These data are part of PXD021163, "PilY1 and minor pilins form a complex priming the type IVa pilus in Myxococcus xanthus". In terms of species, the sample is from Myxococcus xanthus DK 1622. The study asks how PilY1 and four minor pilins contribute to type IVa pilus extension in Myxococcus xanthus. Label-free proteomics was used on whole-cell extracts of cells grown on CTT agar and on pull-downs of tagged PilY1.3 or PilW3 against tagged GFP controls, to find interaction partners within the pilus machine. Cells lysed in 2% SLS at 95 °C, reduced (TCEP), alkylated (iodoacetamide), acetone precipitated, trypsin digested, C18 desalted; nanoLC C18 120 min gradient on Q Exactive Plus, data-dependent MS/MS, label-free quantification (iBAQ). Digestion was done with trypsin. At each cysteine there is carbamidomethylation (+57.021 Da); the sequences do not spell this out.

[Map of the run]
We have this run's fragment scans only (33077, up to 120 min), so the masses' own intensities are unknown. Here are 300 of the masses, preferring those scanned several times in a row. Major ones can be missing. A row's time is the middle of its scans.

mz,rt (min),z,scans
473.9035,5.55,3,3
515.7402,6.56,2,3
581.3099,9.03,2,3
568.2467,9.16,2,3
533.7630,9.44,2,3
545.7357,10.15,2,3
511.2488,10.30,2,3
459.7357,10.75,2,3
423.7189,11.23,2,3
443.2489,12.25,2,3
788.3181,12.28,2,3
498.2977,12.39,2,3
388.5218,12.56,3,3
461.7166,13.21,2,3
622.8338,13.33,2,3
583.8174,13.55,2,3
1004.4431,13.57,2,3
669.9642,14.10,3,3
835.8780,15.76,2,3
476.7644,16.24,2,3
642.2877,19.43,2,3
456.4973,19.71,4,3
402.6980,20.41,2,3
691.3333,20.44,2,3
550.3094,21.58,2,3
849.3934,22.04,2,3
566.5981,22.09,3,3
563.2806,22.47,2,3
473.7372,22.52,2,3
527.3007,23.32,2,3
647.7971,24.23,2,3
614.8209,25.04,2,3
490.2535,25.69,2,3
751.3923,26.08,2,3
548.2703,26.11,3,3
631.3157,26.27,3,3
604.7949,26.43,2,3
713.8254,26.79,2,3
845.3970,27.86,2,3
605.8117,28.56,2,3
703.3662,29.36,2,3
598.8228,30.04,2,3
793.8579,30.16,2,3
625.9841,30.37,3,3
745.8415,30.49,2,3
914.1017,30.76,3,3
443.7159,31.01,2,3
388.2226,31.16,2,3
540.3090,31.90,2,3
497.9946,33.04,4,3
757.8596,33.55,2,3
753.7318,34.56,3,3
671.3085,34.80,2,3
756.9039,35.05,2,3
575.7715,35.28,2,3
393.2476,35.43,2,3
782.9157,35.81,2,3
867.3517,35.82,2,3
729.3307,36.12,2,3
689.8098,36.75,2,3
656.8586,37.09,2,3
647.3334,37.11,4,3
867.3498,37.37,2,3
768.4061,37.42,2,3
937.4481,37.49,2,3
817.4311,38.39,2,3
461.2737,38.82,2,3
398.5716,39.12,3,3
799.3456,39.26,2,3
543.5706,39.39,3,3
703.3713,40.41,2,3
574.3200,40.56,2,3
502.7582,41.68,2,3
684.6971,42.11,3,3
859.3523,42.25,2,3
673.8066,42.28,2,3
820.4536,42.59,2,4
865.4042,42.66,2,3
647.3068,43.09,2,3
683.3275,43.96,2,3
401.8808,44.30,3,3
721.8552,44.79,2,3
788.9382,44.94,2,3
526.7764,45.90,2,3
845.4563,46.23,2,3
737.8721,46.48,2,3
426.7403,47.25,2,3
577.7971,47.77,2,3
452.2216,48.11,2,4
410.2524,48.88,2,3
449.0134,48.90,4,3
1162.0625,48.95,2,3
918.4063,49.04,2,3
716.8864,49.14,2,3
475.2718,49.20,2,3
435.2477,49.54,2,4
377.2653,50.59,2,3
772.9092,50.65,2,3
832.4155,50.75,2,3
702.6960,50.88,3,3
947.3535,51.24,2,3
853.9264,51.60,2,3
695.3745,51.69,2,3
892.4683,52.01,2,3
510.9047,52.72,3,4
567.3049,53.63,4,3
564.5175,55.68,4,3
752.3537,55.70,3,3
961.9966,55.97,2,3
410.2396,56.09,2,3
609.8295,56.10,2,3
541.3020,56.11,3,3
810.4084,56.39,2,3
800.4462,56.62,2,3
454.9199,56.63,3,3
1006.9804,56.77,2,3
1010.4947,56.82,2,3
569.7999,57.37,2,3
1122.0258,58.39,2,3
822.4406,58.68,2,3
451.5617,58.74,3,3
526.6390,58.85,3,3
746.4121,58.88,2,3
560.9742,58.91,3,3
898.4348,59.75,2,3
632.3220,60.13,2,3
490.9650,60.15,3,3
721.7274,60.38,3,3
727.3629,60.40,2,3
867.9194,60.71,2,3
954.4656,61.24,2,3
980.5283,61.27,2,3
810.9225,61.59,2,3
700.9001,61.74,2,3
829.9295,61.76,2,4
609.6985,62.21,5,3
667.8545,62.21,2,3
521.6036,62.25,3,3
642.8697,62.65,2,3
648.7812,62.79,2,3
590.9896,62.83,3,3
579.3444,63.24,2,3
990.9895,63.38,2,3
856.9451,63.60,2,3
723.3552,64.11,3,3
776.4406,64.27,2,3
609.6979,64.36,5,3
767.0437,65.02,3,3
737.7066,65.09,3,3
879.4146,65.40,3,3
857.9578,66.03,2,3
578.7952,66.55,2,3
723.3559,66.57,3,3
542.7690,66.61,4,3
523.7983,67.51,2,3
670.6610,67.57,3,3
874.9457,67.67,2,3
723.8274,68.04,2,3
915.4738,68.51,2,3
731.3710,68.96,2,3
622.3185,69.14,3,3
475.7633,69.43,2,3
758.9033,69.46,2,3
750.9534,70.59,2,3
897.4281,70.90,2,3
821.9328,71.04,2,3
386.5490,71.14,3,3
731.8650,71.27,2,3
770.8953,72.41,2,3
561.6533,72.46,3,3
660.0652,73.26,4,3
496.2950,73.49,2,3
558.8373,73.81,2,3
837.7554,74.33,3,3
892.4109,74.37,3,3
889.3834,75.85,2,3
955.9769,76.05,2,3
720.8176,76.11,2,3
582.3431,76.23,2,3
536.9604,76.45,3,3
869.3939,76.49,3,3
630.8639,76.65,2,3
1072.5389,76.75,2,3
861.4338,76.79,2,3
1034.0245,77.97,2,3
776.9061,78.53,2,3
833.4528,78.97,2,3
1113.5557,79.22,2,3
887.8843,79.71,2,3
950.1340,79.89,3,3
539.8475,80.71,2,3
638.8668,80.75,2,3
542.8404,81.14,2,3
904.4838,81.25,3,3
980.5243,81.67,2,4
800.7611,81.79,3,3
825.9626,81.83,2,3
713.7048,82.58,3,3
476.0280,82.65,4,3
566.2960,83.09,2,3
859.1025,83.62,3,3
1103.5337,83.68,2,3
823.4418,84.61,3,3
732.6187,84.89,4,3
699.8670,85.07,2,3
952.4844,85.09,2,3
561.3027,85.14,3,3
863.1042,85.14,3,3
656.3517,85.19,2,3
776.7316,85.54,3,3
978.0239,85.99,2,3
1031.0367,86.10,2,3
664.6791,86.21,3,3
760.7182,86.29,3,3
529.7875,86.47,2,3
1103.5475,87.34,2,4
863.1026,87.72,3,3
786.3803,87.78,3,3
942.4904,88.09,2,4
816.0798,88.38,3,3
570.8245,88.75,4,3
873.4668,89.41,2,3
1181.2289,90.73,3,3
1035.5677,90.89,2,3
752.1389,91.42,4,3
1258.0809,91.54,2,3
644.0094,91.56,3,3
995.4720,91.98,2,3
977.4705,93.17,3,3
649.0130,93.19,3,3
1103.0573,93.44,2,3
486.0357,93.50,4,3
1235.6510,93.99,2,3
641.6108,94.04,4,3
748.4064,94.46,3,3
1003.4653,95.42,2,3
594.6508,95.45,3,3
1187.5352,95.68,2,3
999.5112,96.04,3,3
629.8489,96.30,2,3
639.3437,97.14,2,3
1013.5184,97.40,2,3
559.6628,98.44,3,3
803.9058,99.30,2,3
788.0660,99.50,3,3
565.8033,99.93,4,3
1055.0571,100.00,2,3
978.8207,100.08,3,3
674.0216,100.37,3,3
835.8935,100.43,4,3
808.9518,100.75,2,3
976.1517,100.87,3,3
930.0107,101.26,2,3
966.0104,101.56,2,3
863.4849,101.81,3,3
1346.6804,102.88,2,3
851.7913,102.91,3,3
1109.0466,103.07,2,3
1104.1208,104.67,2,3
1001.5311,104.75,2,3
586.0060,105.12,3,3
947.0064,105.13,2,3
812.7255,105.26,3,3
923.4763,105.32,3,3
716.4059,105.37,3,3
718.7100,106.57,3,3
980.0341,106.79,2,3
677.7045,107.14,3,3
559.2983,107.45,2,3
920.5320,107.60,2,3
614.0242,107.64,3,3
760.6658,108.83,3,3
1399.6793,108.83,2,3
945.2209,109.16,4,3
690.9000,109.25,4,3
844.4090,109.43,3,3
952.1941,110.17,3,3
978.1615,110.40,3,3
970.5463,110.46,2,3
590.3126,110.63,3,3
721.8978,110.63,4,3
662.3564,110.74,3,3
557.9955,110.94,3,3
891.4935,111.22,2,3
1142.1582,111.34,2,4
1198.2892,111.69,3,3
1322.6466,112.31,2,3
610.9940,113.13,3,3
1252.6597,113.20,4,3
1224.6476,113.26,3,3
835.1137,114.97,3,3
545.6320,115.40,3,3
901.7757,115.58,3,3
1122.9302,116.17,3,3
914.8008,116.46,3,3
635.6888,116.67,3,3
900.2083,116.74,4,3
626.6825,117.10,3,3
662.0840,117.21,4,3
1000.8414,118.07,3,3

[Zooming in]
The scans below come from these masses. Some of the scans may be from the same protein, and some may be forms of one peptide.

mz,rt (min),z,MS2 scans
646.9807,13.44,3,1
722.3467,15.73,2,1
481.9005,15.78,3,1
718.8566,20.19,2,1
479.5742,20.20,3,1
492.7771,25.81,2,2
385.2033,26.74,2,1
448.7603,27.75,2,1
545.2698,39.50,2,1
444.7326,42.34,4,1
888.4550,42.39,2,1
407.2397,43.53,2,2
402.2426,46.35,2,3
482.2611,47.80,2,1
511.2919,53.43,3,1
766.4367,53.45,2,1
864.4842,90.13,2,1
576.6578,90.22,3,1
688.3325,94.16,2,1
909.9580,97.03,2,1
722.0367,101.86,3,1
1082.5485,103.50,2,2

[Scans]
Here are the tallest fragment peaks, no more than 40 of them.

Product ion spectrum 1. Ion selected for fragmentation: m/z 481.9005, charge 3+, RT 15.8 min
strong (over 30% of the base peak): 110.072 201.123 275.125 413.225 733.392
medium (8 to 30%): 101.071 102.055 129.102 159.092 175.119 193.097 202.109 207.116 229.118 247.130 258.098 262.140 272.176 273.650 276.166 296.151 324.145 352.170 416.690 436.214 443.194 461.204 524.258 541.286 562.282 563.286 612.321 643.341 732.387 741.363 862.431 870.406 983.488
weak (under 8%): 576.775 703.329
Proposed peptides:
- HHWLEEAQHTR (confidence 0.99)
Source protein: Ferritin (MXAN_5416, Q1D1B0)
Fragment assignments:
175.119	y1
276.166	y2
413.225	y3
207.116	y3 2+
541.286	y4
612.321	y5
741.363	y6
870.406	y7
983.488	y8
436.214	y10 3+
275.125	b2
461.204	b3
703.329	b5
352.170	b5 2+
416.690	b6 2+
524.258	y4-NH3
262.140	y4-H2O 2+
576.775	y9-NH3 2+
443.194	b3-H2O
247.130	a2
296.151	HW-CO internal
324.145	HW internal
101.071	immonium Q
102.055	immonium E
110.072	immonium H
159.092	immonium W

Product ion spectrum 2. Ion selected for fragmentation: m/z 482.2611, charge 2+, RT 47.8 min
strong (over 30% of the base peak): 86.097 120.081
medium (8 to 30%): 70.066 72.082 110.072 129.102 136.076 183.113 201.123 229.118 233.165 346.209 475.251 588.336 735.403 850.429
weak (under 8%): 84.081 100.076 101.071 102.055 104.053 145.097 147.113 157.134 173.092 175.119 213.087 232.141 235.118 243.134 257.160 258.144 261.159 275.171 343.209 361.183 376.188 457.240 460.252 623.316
Proposed peptides:
- LDFLEAQK (confidence 0.99)
Source protein: Ferritin (MXAN_5416, Q1D1B0)
Fragment assignments:
147.113	y1
275.171	y2
346.209	y3
475.251	y4
588.336	y5
735.403	y6
850.429	y7
229.118	b2
376.188	b3
129.102	y1-H2O
257.160	y2-H2O
258.144	y2-NH3
457.240	y4-H2O
201.123	a2
233.165	FL-CO internal
243.134	LE internal
261.159	FL internal
84.081	immonium K-NH3
86.097	immonium L/I
101.071	immonium Q
102.055	immonium E
120.081	immonium F

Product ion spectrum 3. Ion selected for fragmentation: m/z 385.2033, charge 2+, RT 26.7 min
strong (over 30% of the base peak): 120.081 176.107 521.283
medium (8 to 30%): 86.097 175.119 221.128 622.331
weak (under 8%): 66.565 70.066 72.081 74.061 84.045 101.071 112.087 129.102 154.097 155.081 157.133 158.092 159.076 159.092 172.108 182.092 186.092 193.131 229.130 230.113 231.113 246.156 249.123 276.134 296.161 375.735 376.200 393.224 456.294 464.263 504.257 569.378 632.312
Proposed peptides:
- FTGAFAR (confidence 0.99)
Source protein: Ferritin (MXAN_5416, Q1D1B0)
Fragment assignments:
175.119	y1
246.156	y2
393.224	y3
464.263	y4
521.283	y5
622.331	y6
249.123	b2
158.092	y1-NH3
229.130	y2-NH3
504.257	y5-NH3
231.113	b2-H2O
221.128	a2
376.200	prec-H2O 2+
159.076	TG internal
230.113	TGA internal
276.134	GAF internal
74.061	immonium T
112.087	immonium R-NH3
120.081	immonium F

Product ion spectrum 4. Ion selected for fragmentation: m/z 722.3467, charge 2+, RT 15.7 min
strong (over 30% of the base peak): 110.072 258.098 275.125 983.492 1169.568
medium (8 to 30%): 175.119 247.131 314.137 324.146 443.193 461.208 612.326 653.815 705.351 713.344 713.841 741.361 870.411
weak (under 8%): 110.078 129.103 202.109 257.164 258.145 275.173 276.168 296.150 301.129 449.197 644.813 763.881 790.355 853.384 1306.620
Same neutral mass as scan 1, at another charge and at about the same time. Shared peaks include that scan's b2, b3, y1, y2, y5, y6, y7 and y8.
Proposed peptides:
- HHWLEEAQHTR (confidence 0.99)
Source protein: Ferritin (MXAN_5416, Q1D1B0)
Fragment assignments:
175.119	y1
276.168	y2
612.326	y5
741.361	y6
870.411	y7
983.492	y8
1169.568	y9
1306.620	y10
653.815	y10 2+
275.125	b2
461.208	b3
853.384	y7-NH3
644.813	y10-H2O 2+
443.193	b3-H2O
247.131	a2
713.344	prec-H2O 2+
713.841	prec-NH3 2+
296.150	HW-CO internal
324.146	HW internal
110.072	immonium H

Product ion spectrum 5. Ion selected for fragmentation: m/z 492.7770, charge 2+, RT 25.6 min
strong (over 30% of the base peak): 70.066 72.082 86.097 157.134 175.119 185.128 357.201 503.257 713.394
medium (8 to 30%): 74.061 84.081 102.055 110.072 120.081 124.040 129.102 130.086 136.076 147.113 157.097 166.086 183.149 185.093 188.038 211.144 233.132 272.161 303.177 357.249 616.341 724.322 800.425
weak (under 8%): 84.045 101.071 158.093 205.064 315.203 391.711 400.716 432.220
Proposed peptides:
- ALSPIAEQR (confidence 0.99)
Source protein: Ferritin (MXAN_5416, Q1D1B0)
Fragment assignments:
175.119	y1
303.177	y2
432.220	y3
503.257	y4
616.341	y5
713.394	y6
357.201	y6 2+
800.425	y7
400.716	y7 2+
185.128	b2
272.161	b3
158.093	y1-NH3
391.711	y7-H2O 2+
157.134	a2
157.097	SP-CO internal
183.149	PI-CO internal
185.093	SP internal
211.144	PI internal
70.066	immonium P
84.045	immonium E-H2O
86.097	immonium L/I
101.071	immonium Q
102.055	immonium E

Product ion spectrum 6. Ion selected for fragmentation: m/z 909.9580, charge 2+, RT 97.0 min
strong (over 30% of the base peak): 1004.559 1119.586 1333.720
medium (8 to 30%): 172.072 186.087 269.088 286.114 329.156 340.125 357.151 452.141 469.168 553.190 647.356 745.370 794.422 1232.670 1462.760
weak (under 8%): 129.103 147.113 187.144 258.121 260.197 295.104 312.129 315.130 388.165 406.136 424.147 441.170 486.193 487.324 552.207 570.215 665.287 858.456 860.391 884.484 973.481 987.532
Proposed peptides:
- GNNAETLDPLFCNLLK (confidence 0.99)
Source protein: Ferritin (MXAN_5416, Q1D1B0)
Fragment assignments:
147.113	y1
260.197	y2
487.324	y4
647.356	y5
794.422	y6
1004.559	y8
1119.586	y9
1232.670	y10
1333.720	y11
1462.760	y12
172.072	b2
286.114	b3
357.151	b4
486.193	b5
129.103	y1-H2O
987.532	y8-NH3
269.088	b3-NH3
340.125	b4-NH3
469.168	b5-NH3
570.215	b6-NH3
258.121	a3
329.156	a4
186.087	NA internal
315.130	NAE internal
388.165	CNL internal
745.370	PLFCNL internal

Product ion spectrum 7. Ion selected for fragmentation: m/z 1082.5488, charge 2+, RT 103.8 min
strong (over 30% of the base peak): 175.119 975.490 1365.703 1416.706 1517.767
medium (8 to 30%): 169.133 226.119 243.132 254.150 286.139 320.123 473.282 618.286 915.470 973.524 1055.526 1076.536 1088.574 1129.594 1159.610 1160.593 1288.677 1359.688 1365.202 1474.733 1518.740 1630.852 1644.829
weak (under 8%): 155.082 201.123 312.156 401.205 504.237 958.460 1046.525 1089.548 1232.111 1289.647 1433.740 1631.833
Proposed peptides:
- FLSDALTGAEAIPFLNAEER (confidence 0.99)
Source protein: Ferritin (MXAN_5416, Q1D1B0)
Fragment assignments:
175.119	y1
504.237	y4
618.286	y5
975.490	y8
1088.574	y9
1159.610	y10
1288.677	y11
1359.688	y12
1416.706	y13
1517.767	y14
1630.852	y15
1076.536	b11
1433.740	b14
958.460	y8-NH3
201.123	LS internal
401.205	DALT internal
Looks chimeric with: DGFVTGIDTEGVGMAAVALGAGR [z=2] - b3 320.123, y5 473.282, y11 973.524, y16 1474.733, y18 1644.829

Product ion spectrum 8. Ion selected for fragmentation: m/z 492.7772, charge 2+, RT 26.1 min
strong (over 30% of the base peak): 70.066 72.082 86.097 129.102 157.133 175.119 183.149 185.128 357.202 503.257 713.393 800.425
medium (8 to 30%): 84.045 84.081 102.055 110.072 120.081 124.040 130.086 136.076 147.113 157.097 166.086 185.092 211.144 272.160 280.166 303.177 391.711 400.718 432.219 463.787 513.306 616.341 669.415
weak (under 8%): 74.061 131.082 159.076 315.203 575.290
The same precursor as scan 5. Recurring here: that scan's y2, y3, y4, y5, y6, y6 2+, y7 and y7 2+.
Proposed peptides:
- ALSPIAEQR (confidence 0.99)
Source protein: Ferritin (MXAN_5416, Q1D1B0)
Fragment assignments:
175.119	y1
303.177	y2
432.219	y3
503.257	y4
616.341	y5
713.393	y6
357.202	y6 2+
800.425	y7
400.718	y7 2+
185.128	b2
272.160	b3
391.711	y7-H2O 2+
157.133	a2
157.097	SP-CO internal
183.149	PI-CO internal
185.092	SP internal
211.144	PI internal
70.066	immonium P
84.045	immonium E-H2O
86.097	immonium L/I
102.055	immonium E

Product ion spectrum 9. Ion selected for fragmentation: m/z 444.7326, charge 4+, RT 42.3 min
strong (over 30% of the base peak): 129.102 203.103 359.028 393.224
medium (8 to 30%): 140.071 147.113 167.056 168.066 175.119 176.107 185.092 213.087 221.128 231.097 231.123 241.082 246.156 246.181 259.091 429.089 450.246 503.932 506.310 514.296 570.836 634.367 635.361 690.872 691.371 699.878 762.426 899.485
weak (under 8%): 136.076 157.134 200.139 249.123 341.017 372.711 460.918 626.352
Proposed peptides:
- FTEEELKHQQLFAR (confidence 0.99)
Source protein: Ferritin (MXAN_5416, Q1D1B0)
Fragment assignments:
175.119	y1
246.156	y2
393.224	y3
506.310	y4
634.367	y5
762.426	y6
899.485	y7
450.246	y7 2+
514.296	y8 2+
570.836	y9 2+
635.361	y10 2+
699.878	y11 2+
249.123	b2
626.352	y10-H2O 2+
690.872	y11-H2O 2+
691.371	y11-NH3 2+
221.128	a2
203.103	TE-CO internal
213.087	TE-H2O internal
231.097	TE internal
241.082	EE-H2O internal
259.091	EE internal

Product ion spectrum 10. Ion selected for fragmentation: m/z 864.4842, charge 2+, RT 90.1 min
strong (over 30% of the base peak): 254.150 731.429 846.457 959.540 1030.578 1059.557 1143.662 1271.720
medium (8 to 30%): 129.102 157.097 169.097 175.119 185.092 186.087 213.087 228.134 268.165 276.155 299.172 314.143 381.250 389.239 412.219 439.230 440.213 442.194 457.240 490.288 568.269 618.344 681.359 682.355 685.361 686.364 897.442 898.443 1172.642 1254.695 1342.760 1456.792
Proposed peptides:
- GTLNAQLALDLQTLEK (confidence 0.99)
Source protein: Ferritin (MXAN_5416, Q1D1B0)
Fragment assignments:
276.155	y2
389.239	y3
490.288	y4
618.344	y5
731.429	y6
846.457	y7
959.540	y8
1030.578	y9
1143.662	y10
1271.720	y11
1342.760	y12
1456.792	y13
457.240	b5
129.102	y1-H2O
1254.695	y11-NH3
254.150	b3-H2O
439.230	b5-H2O
440.213	b5-NH3
568.269	b6-NH3
681.359	b7-NH3
186.087	NA internal
228.134	LN internal
299.172	LNA internal
314.143	NAQ internal

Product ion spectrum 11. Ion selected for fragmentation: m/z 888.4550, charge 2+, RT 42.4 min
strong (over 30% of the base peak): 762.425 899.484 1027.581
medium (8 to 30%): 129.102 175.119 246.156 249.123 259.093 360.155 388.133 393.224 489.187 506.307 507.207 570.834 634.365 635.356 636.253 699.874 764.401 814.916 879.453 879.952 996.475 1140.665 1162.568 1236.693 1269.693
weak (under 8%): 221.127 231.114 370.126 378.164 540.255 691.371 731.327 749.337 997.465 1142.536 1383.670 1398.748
Same neutral mass as scan 9, in a different charge state and at about the same time. Recurring here: scan 9's y3, y4, y5, y6, y7, y9 2+, y10 2+ and y11 2+.
Proposed peptides:
- FTEEELKHQQLFAR (confidence 0.99)
Source protein: Ferritin (MXAN_5416, Q1D1B0)
Fragment assignments:
175.119	y1
246.156	y2
393.224	y3
506.307	y4
634.365	y5
762.425	y6
899.484	y7
1027.581	y8
1140.665	y9
570.834	y9 2+
1269.693	y10
635.356	y10 2+
1398.748	y11
699.874	y11 2+
764.401	y12 2+
814.916	y13 2+
249.123	b2
378.164	b3
507.207	b4
636.253	b5
749.337	b6
1142.536	b9
1383.670	b11
691.371	y11-NH3 2+
231.114	b2-H2O
360.155	b3-H2O
731.327	b6-H2O
996.475	b8-H2O
997.465	b8-NH3
221.127	a2
879.453	prec-H2O 2+
879.952	prec-NH3 2+
259.093	EE internal
370.126	EEE-H2O internal
388.133	EEE internal

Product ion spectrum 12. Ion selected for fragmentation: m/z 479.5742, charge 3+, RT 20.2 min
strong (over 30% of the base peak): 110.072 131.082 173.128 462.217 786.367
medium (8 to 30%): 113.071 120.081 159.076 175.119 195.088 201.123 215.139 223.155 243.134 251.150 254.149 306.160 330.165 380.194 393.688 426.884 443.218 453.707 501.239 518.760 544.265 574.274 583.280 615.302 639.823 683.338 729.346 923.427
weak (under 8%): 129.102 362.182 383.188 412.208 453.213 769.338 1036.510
Proposed peptides:
- ASLELHGNATHMR (confidence 0.99)
Source protein: Ferritin (MXAN_5416, Q1D1B0)
Fragment assignments:
175.119	y1
306.160	y2
443.218	y3
544.265	y4
615.302	y5
729.346	y6
786.367	y7
393.688	y7 2+
923.427	y8
462.217	y8 2+
1036.510	y9
518.760	y9 2+
583.280	y10 2+
639.823	y11 2+
426.884	y11 3+
683.338	y12 2+
159.076	b2
769.338	y7-NH3
453.213	y8-H2O 2+
453.707	y8-NH3 2+
574.274	y10-H2O 2+
254.149	b3-H2O
131.082	a2
173.128	SL-CO internal
195.088	HG internal
201.123	SL internal
215.139	LE-CO internal
223.155	LH-CO internal
243.134	LE internal
251.150	LH internal
330.165	SLE internal
362.182	ELH-H2O internal
380.194	ELH internal
110.072	immonium H

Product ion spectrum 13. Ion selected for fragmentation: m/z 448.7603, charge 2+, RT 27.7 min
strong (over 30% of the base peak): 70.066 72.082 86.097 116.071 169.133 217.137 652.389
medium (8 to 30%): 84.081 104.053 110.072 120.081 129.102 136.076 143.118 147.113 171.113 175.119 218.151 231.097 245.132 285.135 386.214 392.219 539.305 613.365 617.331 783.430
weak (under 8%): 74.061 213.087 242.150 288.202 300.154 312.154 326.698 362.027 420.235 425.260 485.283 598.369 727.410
Proposed peptides:
- LMLNHIR (confidence 0.99)
Source protein: Ferritin (MXAN_5416, Q1D1B0)
Fragment assignments:
175.119	y1
288.202	y2
425.260	y3
539.305	y4
652.389	y5
326.698	y5 2+
783.430	y6
392.219	y6 2+
245.132	b2
217.137	a2
86.097	immonium L/I
104.053	immonium M
110.072	immonium H

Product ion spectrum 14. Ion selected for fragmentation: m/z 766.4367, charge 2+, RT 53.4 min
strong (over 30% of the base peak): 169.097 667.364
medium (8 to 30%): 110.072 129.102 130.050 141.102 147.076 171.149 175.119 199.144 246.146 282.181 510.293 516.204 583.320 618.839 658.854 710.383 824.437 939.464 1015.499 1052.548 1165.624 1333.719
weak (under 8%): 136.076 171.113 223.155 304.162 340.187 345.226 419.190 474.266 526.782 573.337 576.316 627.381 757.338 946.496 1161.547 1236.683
Proposed peptides:
- VVPALLDNHVEVAR (confidence 0.99)
Source protein: Ferritin (MXAN_5416, Q1D1B0)
Fragment assignments:
175.119	y1
345.226	y3
474.266	y4
573.337	y5
824.437	y7
939.464	y8
1052.548	y9
526.782	y9 2+
1165.624	y10
583.320	y10 2+
618.839	y11 2+
1333.719	y12
667.364	y12 2+
199.144	b2
658.854	y12-NH3 2+
171.149	a2
141.102	PA-CO internal
169.097	PA internal
171.113	VA internal
282.181	PAL internal
510.293	PALLD internal
110.072	immonium H

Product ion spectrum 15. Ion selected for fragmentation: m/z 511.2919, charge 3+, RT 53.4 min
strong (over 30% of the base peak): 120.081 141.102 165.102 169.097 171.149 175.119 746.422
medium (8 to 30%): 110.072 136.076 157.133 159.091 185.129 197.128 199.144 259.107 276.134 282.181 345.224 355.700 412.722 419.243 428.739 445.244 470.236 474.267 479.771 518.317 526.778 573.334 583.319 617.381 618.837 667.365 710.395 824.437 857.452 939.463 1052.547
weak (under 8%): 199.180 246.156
Same neutral mass as scan 14, at another charge and at about the same time. Recurring here: scan 14's y5, y7, y8, y9, y9 2+, y10 2+, y11 2+ and y12 2+.
Proposed peptides:
- VVPALLDNHVEVAR (confidence 0.99)
Source protein: Ferritin (MXAN_5416, Q1D1B0)
Fragment assignments:
175.119	y1
246.156	y2
345.224	y3
474.267	y4
573.334	y5
710.395	y6
355.700	y6 2+
824.437	y7
412.722	y7 2+
939.463	y8
470.236	y8 2+
1052.547	y9
526.778	y9 2+
583.319	y10 2+
618.837	y11 2+
667.365	y12 2+
445.244	y12 3+
199.144	b2
171.149	a2
141.102	PA-CO internal
157.133	AL-CO internal
169.097	PA internal
185.129	AL internal
197.128	VP internal
282.181	PAL internal
110.072	immonium H

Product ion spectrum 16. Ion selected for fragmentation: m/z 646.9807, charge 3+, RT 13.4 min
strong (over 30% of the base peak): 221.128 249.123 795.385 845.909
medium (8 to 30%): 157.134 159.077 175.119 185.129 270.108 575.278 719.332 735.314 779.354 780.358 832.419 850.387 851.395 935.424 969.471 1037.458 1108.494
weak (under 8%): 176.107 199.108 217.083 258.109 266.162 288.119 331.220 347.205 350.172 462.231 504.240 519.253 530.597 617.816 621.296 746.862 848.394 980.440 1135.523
Proposed peptides:
- TFTPEEHKHLAESQER (confidence 0.99)
Source protein: Ferritin (MXAN_5416, Q1D1B0)
Fragment assignments:
175.119	y1
519.253	y4
719.332	y6
832.419	y7
969.471	y8
617.816	y10 2+
746.862	y12 2+
795.385	y13 2+
530.597	y13 3+
845.909	y14 2+
249.123	b2
350.172	b3
221.128	a2
157.134	LA-CO internal
185.129	LA internal
199.108	TP internal
217.083	ES internal
258.109	QE internal
266.162	HK internal
621.296	PEEHK internal
Looks chimeric with: ASEASLCAGDQGK [z=2] - b2 159.077, b3 288.119, y5 504.240, y6 575.278, y8 848.394, y9 935.424

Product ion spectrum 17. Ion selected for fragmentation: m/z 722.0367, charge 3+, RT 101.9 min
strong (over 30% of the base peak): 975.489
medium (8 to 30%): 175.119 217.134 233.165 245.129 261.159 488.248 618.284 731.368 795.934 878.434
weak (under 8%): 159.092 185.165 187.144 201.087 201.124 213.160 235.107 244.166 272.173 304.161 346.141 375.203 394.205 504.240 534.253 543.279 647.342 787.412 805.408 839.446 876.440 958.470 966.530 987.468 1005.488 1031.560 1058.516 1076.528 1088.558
The same neutral mass as scan 7, at another charge, but 2 min earlier. Shared peaks include that scan's b11, y1, y4, y5 and y8.
Proposed peptides:
- FLSDALTGAEAIPFLNAEER (confidence 0.99)
Source protein: Ferritin (MXAN_5416, Q1D1B0)
Fragment assignments:
175.119	y1
304.161	y2
504.240	y4
618.284	y5
731.368	y6
878.434	y7
975.489	y8
488.248	y8 2+
261.159	b2
534.253	b5
647.342	b6
805.408	b8
876.440	b9
1005.488	b10
1076.528	b11
958.470	y8-NH3
1058.516	b11-H2O
233.165	a2
201.087	AE internal
201.124	LS internal
217.134	PF-CO internal
245.129	PF internal
375.203	FLN internal

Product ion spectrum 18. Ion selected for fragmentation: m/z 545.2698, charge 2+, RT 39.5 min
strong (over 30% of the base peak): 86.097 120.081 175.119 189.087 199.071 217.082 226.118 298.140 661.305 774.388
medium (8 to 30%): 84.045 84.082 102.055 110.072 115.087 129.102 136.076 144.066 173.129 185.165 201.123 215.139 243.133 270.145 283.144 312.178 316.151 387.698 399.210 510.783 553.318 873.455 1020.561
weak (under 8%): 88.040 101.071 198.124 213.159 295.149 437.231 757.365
Proposed peptides:
- DTVLDFSHR (confidence 0.99)
Source protein: Ferritin (MXAN_5416, Q1D1B0)
Fragment assignments:
175.119	y1
312.178	y2
399.210	y3
661.305	y5
774.388	y6
387.698	y6 2+
873.455	y7
437.231	y7 2+
217.082	b2
316.151	b3
295.149	y2-NH3
757.365	y6-NH3
199.071	b2-H2O
298.140	b3-H2O
88.040	a1
189.087	a2
173.129	TV-CO internal
185.165	VL-CO internal
201.123	TV internal
213.159	VL internal
86.097	immonium L/I
110.072	immonium H
120.081	immonium F

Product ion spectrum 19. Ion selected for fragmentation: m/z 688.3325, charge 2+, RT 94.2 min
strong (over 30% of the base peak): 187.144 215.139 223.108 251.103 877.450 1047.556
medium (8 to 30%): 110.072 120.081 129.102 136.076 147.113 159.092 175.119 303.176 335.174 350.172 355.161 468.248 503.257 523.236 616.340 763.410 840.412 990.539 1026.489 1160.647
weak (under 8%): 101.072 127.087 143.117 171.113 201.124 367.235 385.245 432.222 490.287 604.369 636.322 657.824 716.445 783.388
Proposed peptides:
- SYVWGFIGMGMK (confidence 0.99)
Source protein: Ferritin (MXAN_5416, Q1D1B0)
Fragment assignments:
147.113	y1
335.174	y3
523.236	y5
636.322	y6
783.388	y7
840.412	y8
1026.489	y9
251.103	b2
350.172	b3
129.102	y1-H2O
223.108	a2
120.081	immonium F
136.076	immonium Y
159.092	immonium W

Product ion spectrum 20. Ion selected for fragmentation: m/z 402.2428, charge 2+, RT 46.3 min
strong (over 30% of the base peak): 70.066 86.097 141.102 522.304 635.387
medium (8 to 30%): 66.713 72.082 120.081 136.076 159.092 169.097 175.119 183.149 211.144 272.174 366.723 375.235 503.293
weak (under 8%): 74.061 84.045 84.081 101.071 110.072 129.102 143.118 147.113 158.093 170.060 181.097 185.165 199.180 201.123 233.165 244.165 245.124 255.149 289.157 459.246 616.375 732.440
Proposed peptides:
- APLFLSR (confidence 0.99)
Source protein: Ferritin (MXAN_5416, Q1D1B0)
Fragment assignments:
175.119	y1
375.235	y3
522.304	y4
635.387	y5
732.440	y6
366.723	y6 2+
169.097	b2
158.093	y1-NH3
245.124	y2-NH3
141.102	a2
183.149	PL-CO internal
201.123	LS internal
211.144	PL internal
70.066	immonium P
86.097	immonium L/I
120.081	immonium F

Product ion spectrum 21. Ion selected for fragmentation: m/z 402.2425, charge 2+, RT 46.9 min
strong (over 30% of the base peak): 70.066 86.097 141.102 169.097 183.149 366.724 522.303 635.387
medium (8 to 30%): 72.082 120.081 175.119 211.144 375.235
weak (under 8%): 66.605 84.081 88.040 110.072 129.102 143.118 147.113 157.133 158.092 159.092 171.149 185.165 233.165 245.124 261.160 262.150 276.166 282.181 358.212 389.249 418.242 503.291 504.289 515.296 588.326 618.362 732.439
Same precursor as scan 20. The peaks in common include that scan's b2, y1, y3, y4, y5, y6 and y6 2+.
Proposed peptides:
- APLFLSR (confidence 0.99)
Source protein: Ferritin (MXAN_5416, Q1D1B0)
Fragment assignments:
175.119	y1
262.150	y2
375.235	y3
522.303	y4
635.387	y5
732.439	y6
366.724	y6 2+
169.097	b2
282.181	b3
158.092	y1-NH3
245.124	y2-NH3
358.212	y3-NH3
504.289	y4-H2O
618.362	y5-NH3
141.102	a2
183.149	PL-CO internal
211.144	PL internal
233.165	LF-CO internal
261.160	LF internal
70.066	immonium P
86.097	immonium L/I
120.081	immonium F

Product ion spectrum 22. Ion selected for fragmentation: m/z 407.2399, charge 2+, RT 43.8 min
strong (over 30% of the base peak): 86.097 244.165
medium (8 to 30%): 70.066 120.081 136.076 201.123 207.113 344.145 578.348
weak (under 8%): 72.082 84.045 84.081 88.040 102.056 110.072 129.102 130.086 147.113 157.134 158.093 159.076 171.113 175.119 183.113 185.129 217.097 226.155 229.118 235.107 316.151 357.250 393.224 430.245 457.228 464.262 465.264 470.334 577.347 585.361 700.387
Proposed peptides:
- LDDLLPK (confidence 0.99)
Source protein: Ferritin (MXAN_5416, Q1D1B0)
Fragment assignments:
147.113	y1
244.165	y2
357.250	y3
470.334	y4
585.361	y5
700.387	y6
229.118	b2
344.145	b3
457.228	b4
129.102	y1-H2O
130.086	y1-NH3
226.155	y2-H2O
201.123	a2
316.151	a3
70.066	immonium P
84.081	immonium K-NH3
86.097	immonium L/I
88.040	immonium D

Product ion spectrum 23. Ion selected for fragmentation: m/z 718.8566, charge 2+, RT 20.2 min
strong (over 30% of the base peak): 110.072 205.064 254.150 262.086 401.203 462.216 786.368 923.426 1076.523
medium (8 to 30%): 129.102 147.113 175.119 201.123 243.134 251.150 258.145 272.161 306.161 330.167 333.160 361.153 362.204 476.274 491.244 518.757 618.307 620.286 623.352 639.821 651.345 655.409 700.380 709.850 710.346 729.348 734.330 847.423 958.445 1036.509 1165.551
Same neutral mass as scan 12, in a different charge state and at about the same time. The peaks in common include that scan's y2, y6, y7, y8, y8 2+, y9, y9 2+ and y11 2+.
Proposed peptides:
- ASLELHGNATHMR (confidence 0.99)
Source protein: Ferritin (MXAN_5416, Q1D1B0)
Fragment assignments:
175.119	y1
306.161	y2
729.348	y6
786.368	y7
923.426	y8
462.216	y8 2+
1036.509	y9
518.757	y9 2+
1165.551	y10
639.821	y11 2+
272.161	b3
401.203	b4
651.345	b6
254.150	b3-H2O
623.352	a6
709.850	prec-H2O 2+
710.346	prec-NH3 2+
201.123	SL internal
243.134	LE internal
251.150	LH internal
330.167	SLE internal
110.072	immonium H
Looks chimeric with: M(ox)GGVTQLNEESGAK [z=2] - y1 147.113, b2 205.064, b3 262.086, b4 361.153, y4 362.204, y5 491.244, y6 620.286, y7 734.330, y10 1076.523

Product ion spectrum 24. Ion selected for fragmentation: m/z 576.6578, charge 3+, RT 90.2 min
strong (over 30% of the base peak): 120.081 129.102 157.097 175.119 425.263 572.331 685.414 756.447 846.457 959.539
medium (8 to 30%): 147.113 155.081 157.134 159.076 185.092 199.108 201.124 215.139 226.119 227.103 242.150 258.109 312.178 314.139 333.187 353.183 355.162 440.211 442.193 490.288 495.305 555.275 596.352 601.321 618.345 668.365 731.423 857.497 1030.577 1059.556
The same neutral mass as scan 10, at another charge and at about the same time. The peaks in common include scan 10's y4, y5, y6, y7, y8 and y9.
Proposed peptides:
- GTLNAQLALDLQTLEK (confidence 0.99)
Source protein: Ferritin (MXAN_5416, Q1D1B0)
Fragment assignments:
147.113	y1
490.288	y4
618.345	y5
731.423	y6
846.457	y7
959.539	y8
1030.577	y9
572.331	y10 2+
159.076	b2
129.102	y1-H2O
601.321	y5-NH3
440.211	b5-NH3
Looks chimeric with: SPEQLLSDTALFLHR [z=3] - y1 175.119, b2 185.092, y2 312.178, y3 425.263, b4 442.193, b5 555.275, b6 668.365, y5 685.414, y6 756.447, y7 857.497, y9 1059.556

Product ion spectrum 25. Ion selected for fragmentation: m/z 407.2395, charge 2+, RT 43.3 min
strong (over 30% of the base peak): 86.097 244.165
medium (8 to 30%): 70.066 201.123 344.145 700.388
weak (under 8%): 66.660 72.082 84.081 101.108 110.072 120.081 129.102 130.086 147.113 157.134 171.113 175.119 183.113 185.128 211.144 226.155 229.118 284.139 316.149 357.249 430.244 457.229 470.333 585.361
Same precursor as scan 22. The peaks in common include scan 22's b3, b4, y1, y2, y3, y4, y5 and y6.
Proposed peptides:
- LDDLLPK (confidence 0.99)
Source protein: Ferritin (MXAN_5416, Q1D1B0)
Fragment assignments:
147.113	y1
244.165	y2
357.249	y3
470.333	y4
585.361	y5
700.388	y6
229.118	b2
344.145	b3
457.229	b4
129.102	y1-H2O
130.086	y1-NH3
226.155	y2-H2O
201.123	a2
316.149	a3
211.144	LP internal
70.066	immonium P
84.081	immonium K-NH3
86.097	immonium L/I
101.108	immonium K

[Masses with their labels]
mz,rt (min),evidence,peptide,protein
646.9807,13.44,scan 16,TFTPEEHKHLAESQER,Ferritin (Q1D1B0)
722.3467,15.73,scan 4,HHWLEEAQHTR,Ferritin (Q1D1B0)
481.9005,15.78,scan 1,HHWLEEAQHTR,Ferritin (Q1D1B0)
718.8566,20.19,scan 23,ASLELHGNATHMR,Ferritin (Q1D1B0)
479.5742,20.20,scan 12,ASLELHGNATHMR,Ferritin (Q1D1B0)
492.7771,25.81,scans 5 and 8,ALSPIAEQR,Ferritin (Q1D1B0)
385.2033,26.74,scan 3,FTGAFAR,Ferritin (Q1D1B0)
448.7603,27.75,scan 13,LMLNHIR,Ferritin (Q1D1B0)
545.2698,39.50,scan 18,DTVLDFSHR,Ferritin (Q1D1B0)
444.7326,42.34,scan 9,FTEEELKHQQLFAR,Ferritin (Q1D1B0)
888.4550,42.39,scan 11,FTEEELKHQQLFAR,Ferritin (Q1D1B0)
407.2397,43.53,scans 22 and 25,LDDLLPK,Ferritin (Q1D1B0)
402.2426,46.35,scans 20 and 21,APLFLSR,Ferritin (Q1D1B0)
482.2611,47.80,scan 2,LDFLEAQK,Ferritin (Q1D1B0)
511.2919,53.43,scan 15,VVPALLDNHVEVAR,Ferritin (Q1D1B0)
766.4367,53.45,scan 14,VVPALLDNHVEVAR,Ferritin (Q1D1B0)
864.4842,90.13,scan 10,GTLNAQLALDLQTLEK,Ferritin (Q1D1B0)
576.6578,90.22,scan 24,GTLNAQLALDLQTLEK,Ferritin (Q1D1B0)
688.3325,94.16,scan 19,SYVWGFIGMGMK,Ferritin (Q1D1B0)
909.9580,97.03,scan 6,GNNAETLDPLFCNLLK,Ferritin (Q1D1B0)
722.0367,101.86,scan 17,FLSDALTGAEAIPFLNAEER,Ferritin (Q1D1B0)
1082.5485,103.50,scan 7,FLSDALTGAEAIPFLNAEER,Ferritin (Q1D1B0)

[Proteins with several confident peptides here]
- Scans 1, 2, 3, 4, 5, 6, 7, 8, 9, 10, 11, 12, 13, 14, 15, 16, 17, 18, 19, 20, 21, 22, 23, 24 and 25: 16 peptides of Ferritin (MXAN_5416, Q1D1B0). These scans cover residues 22-64, 87-99, 104-124, 128-141, 172-206, 231-246, 251-285 and 288-296 of its 307 residues.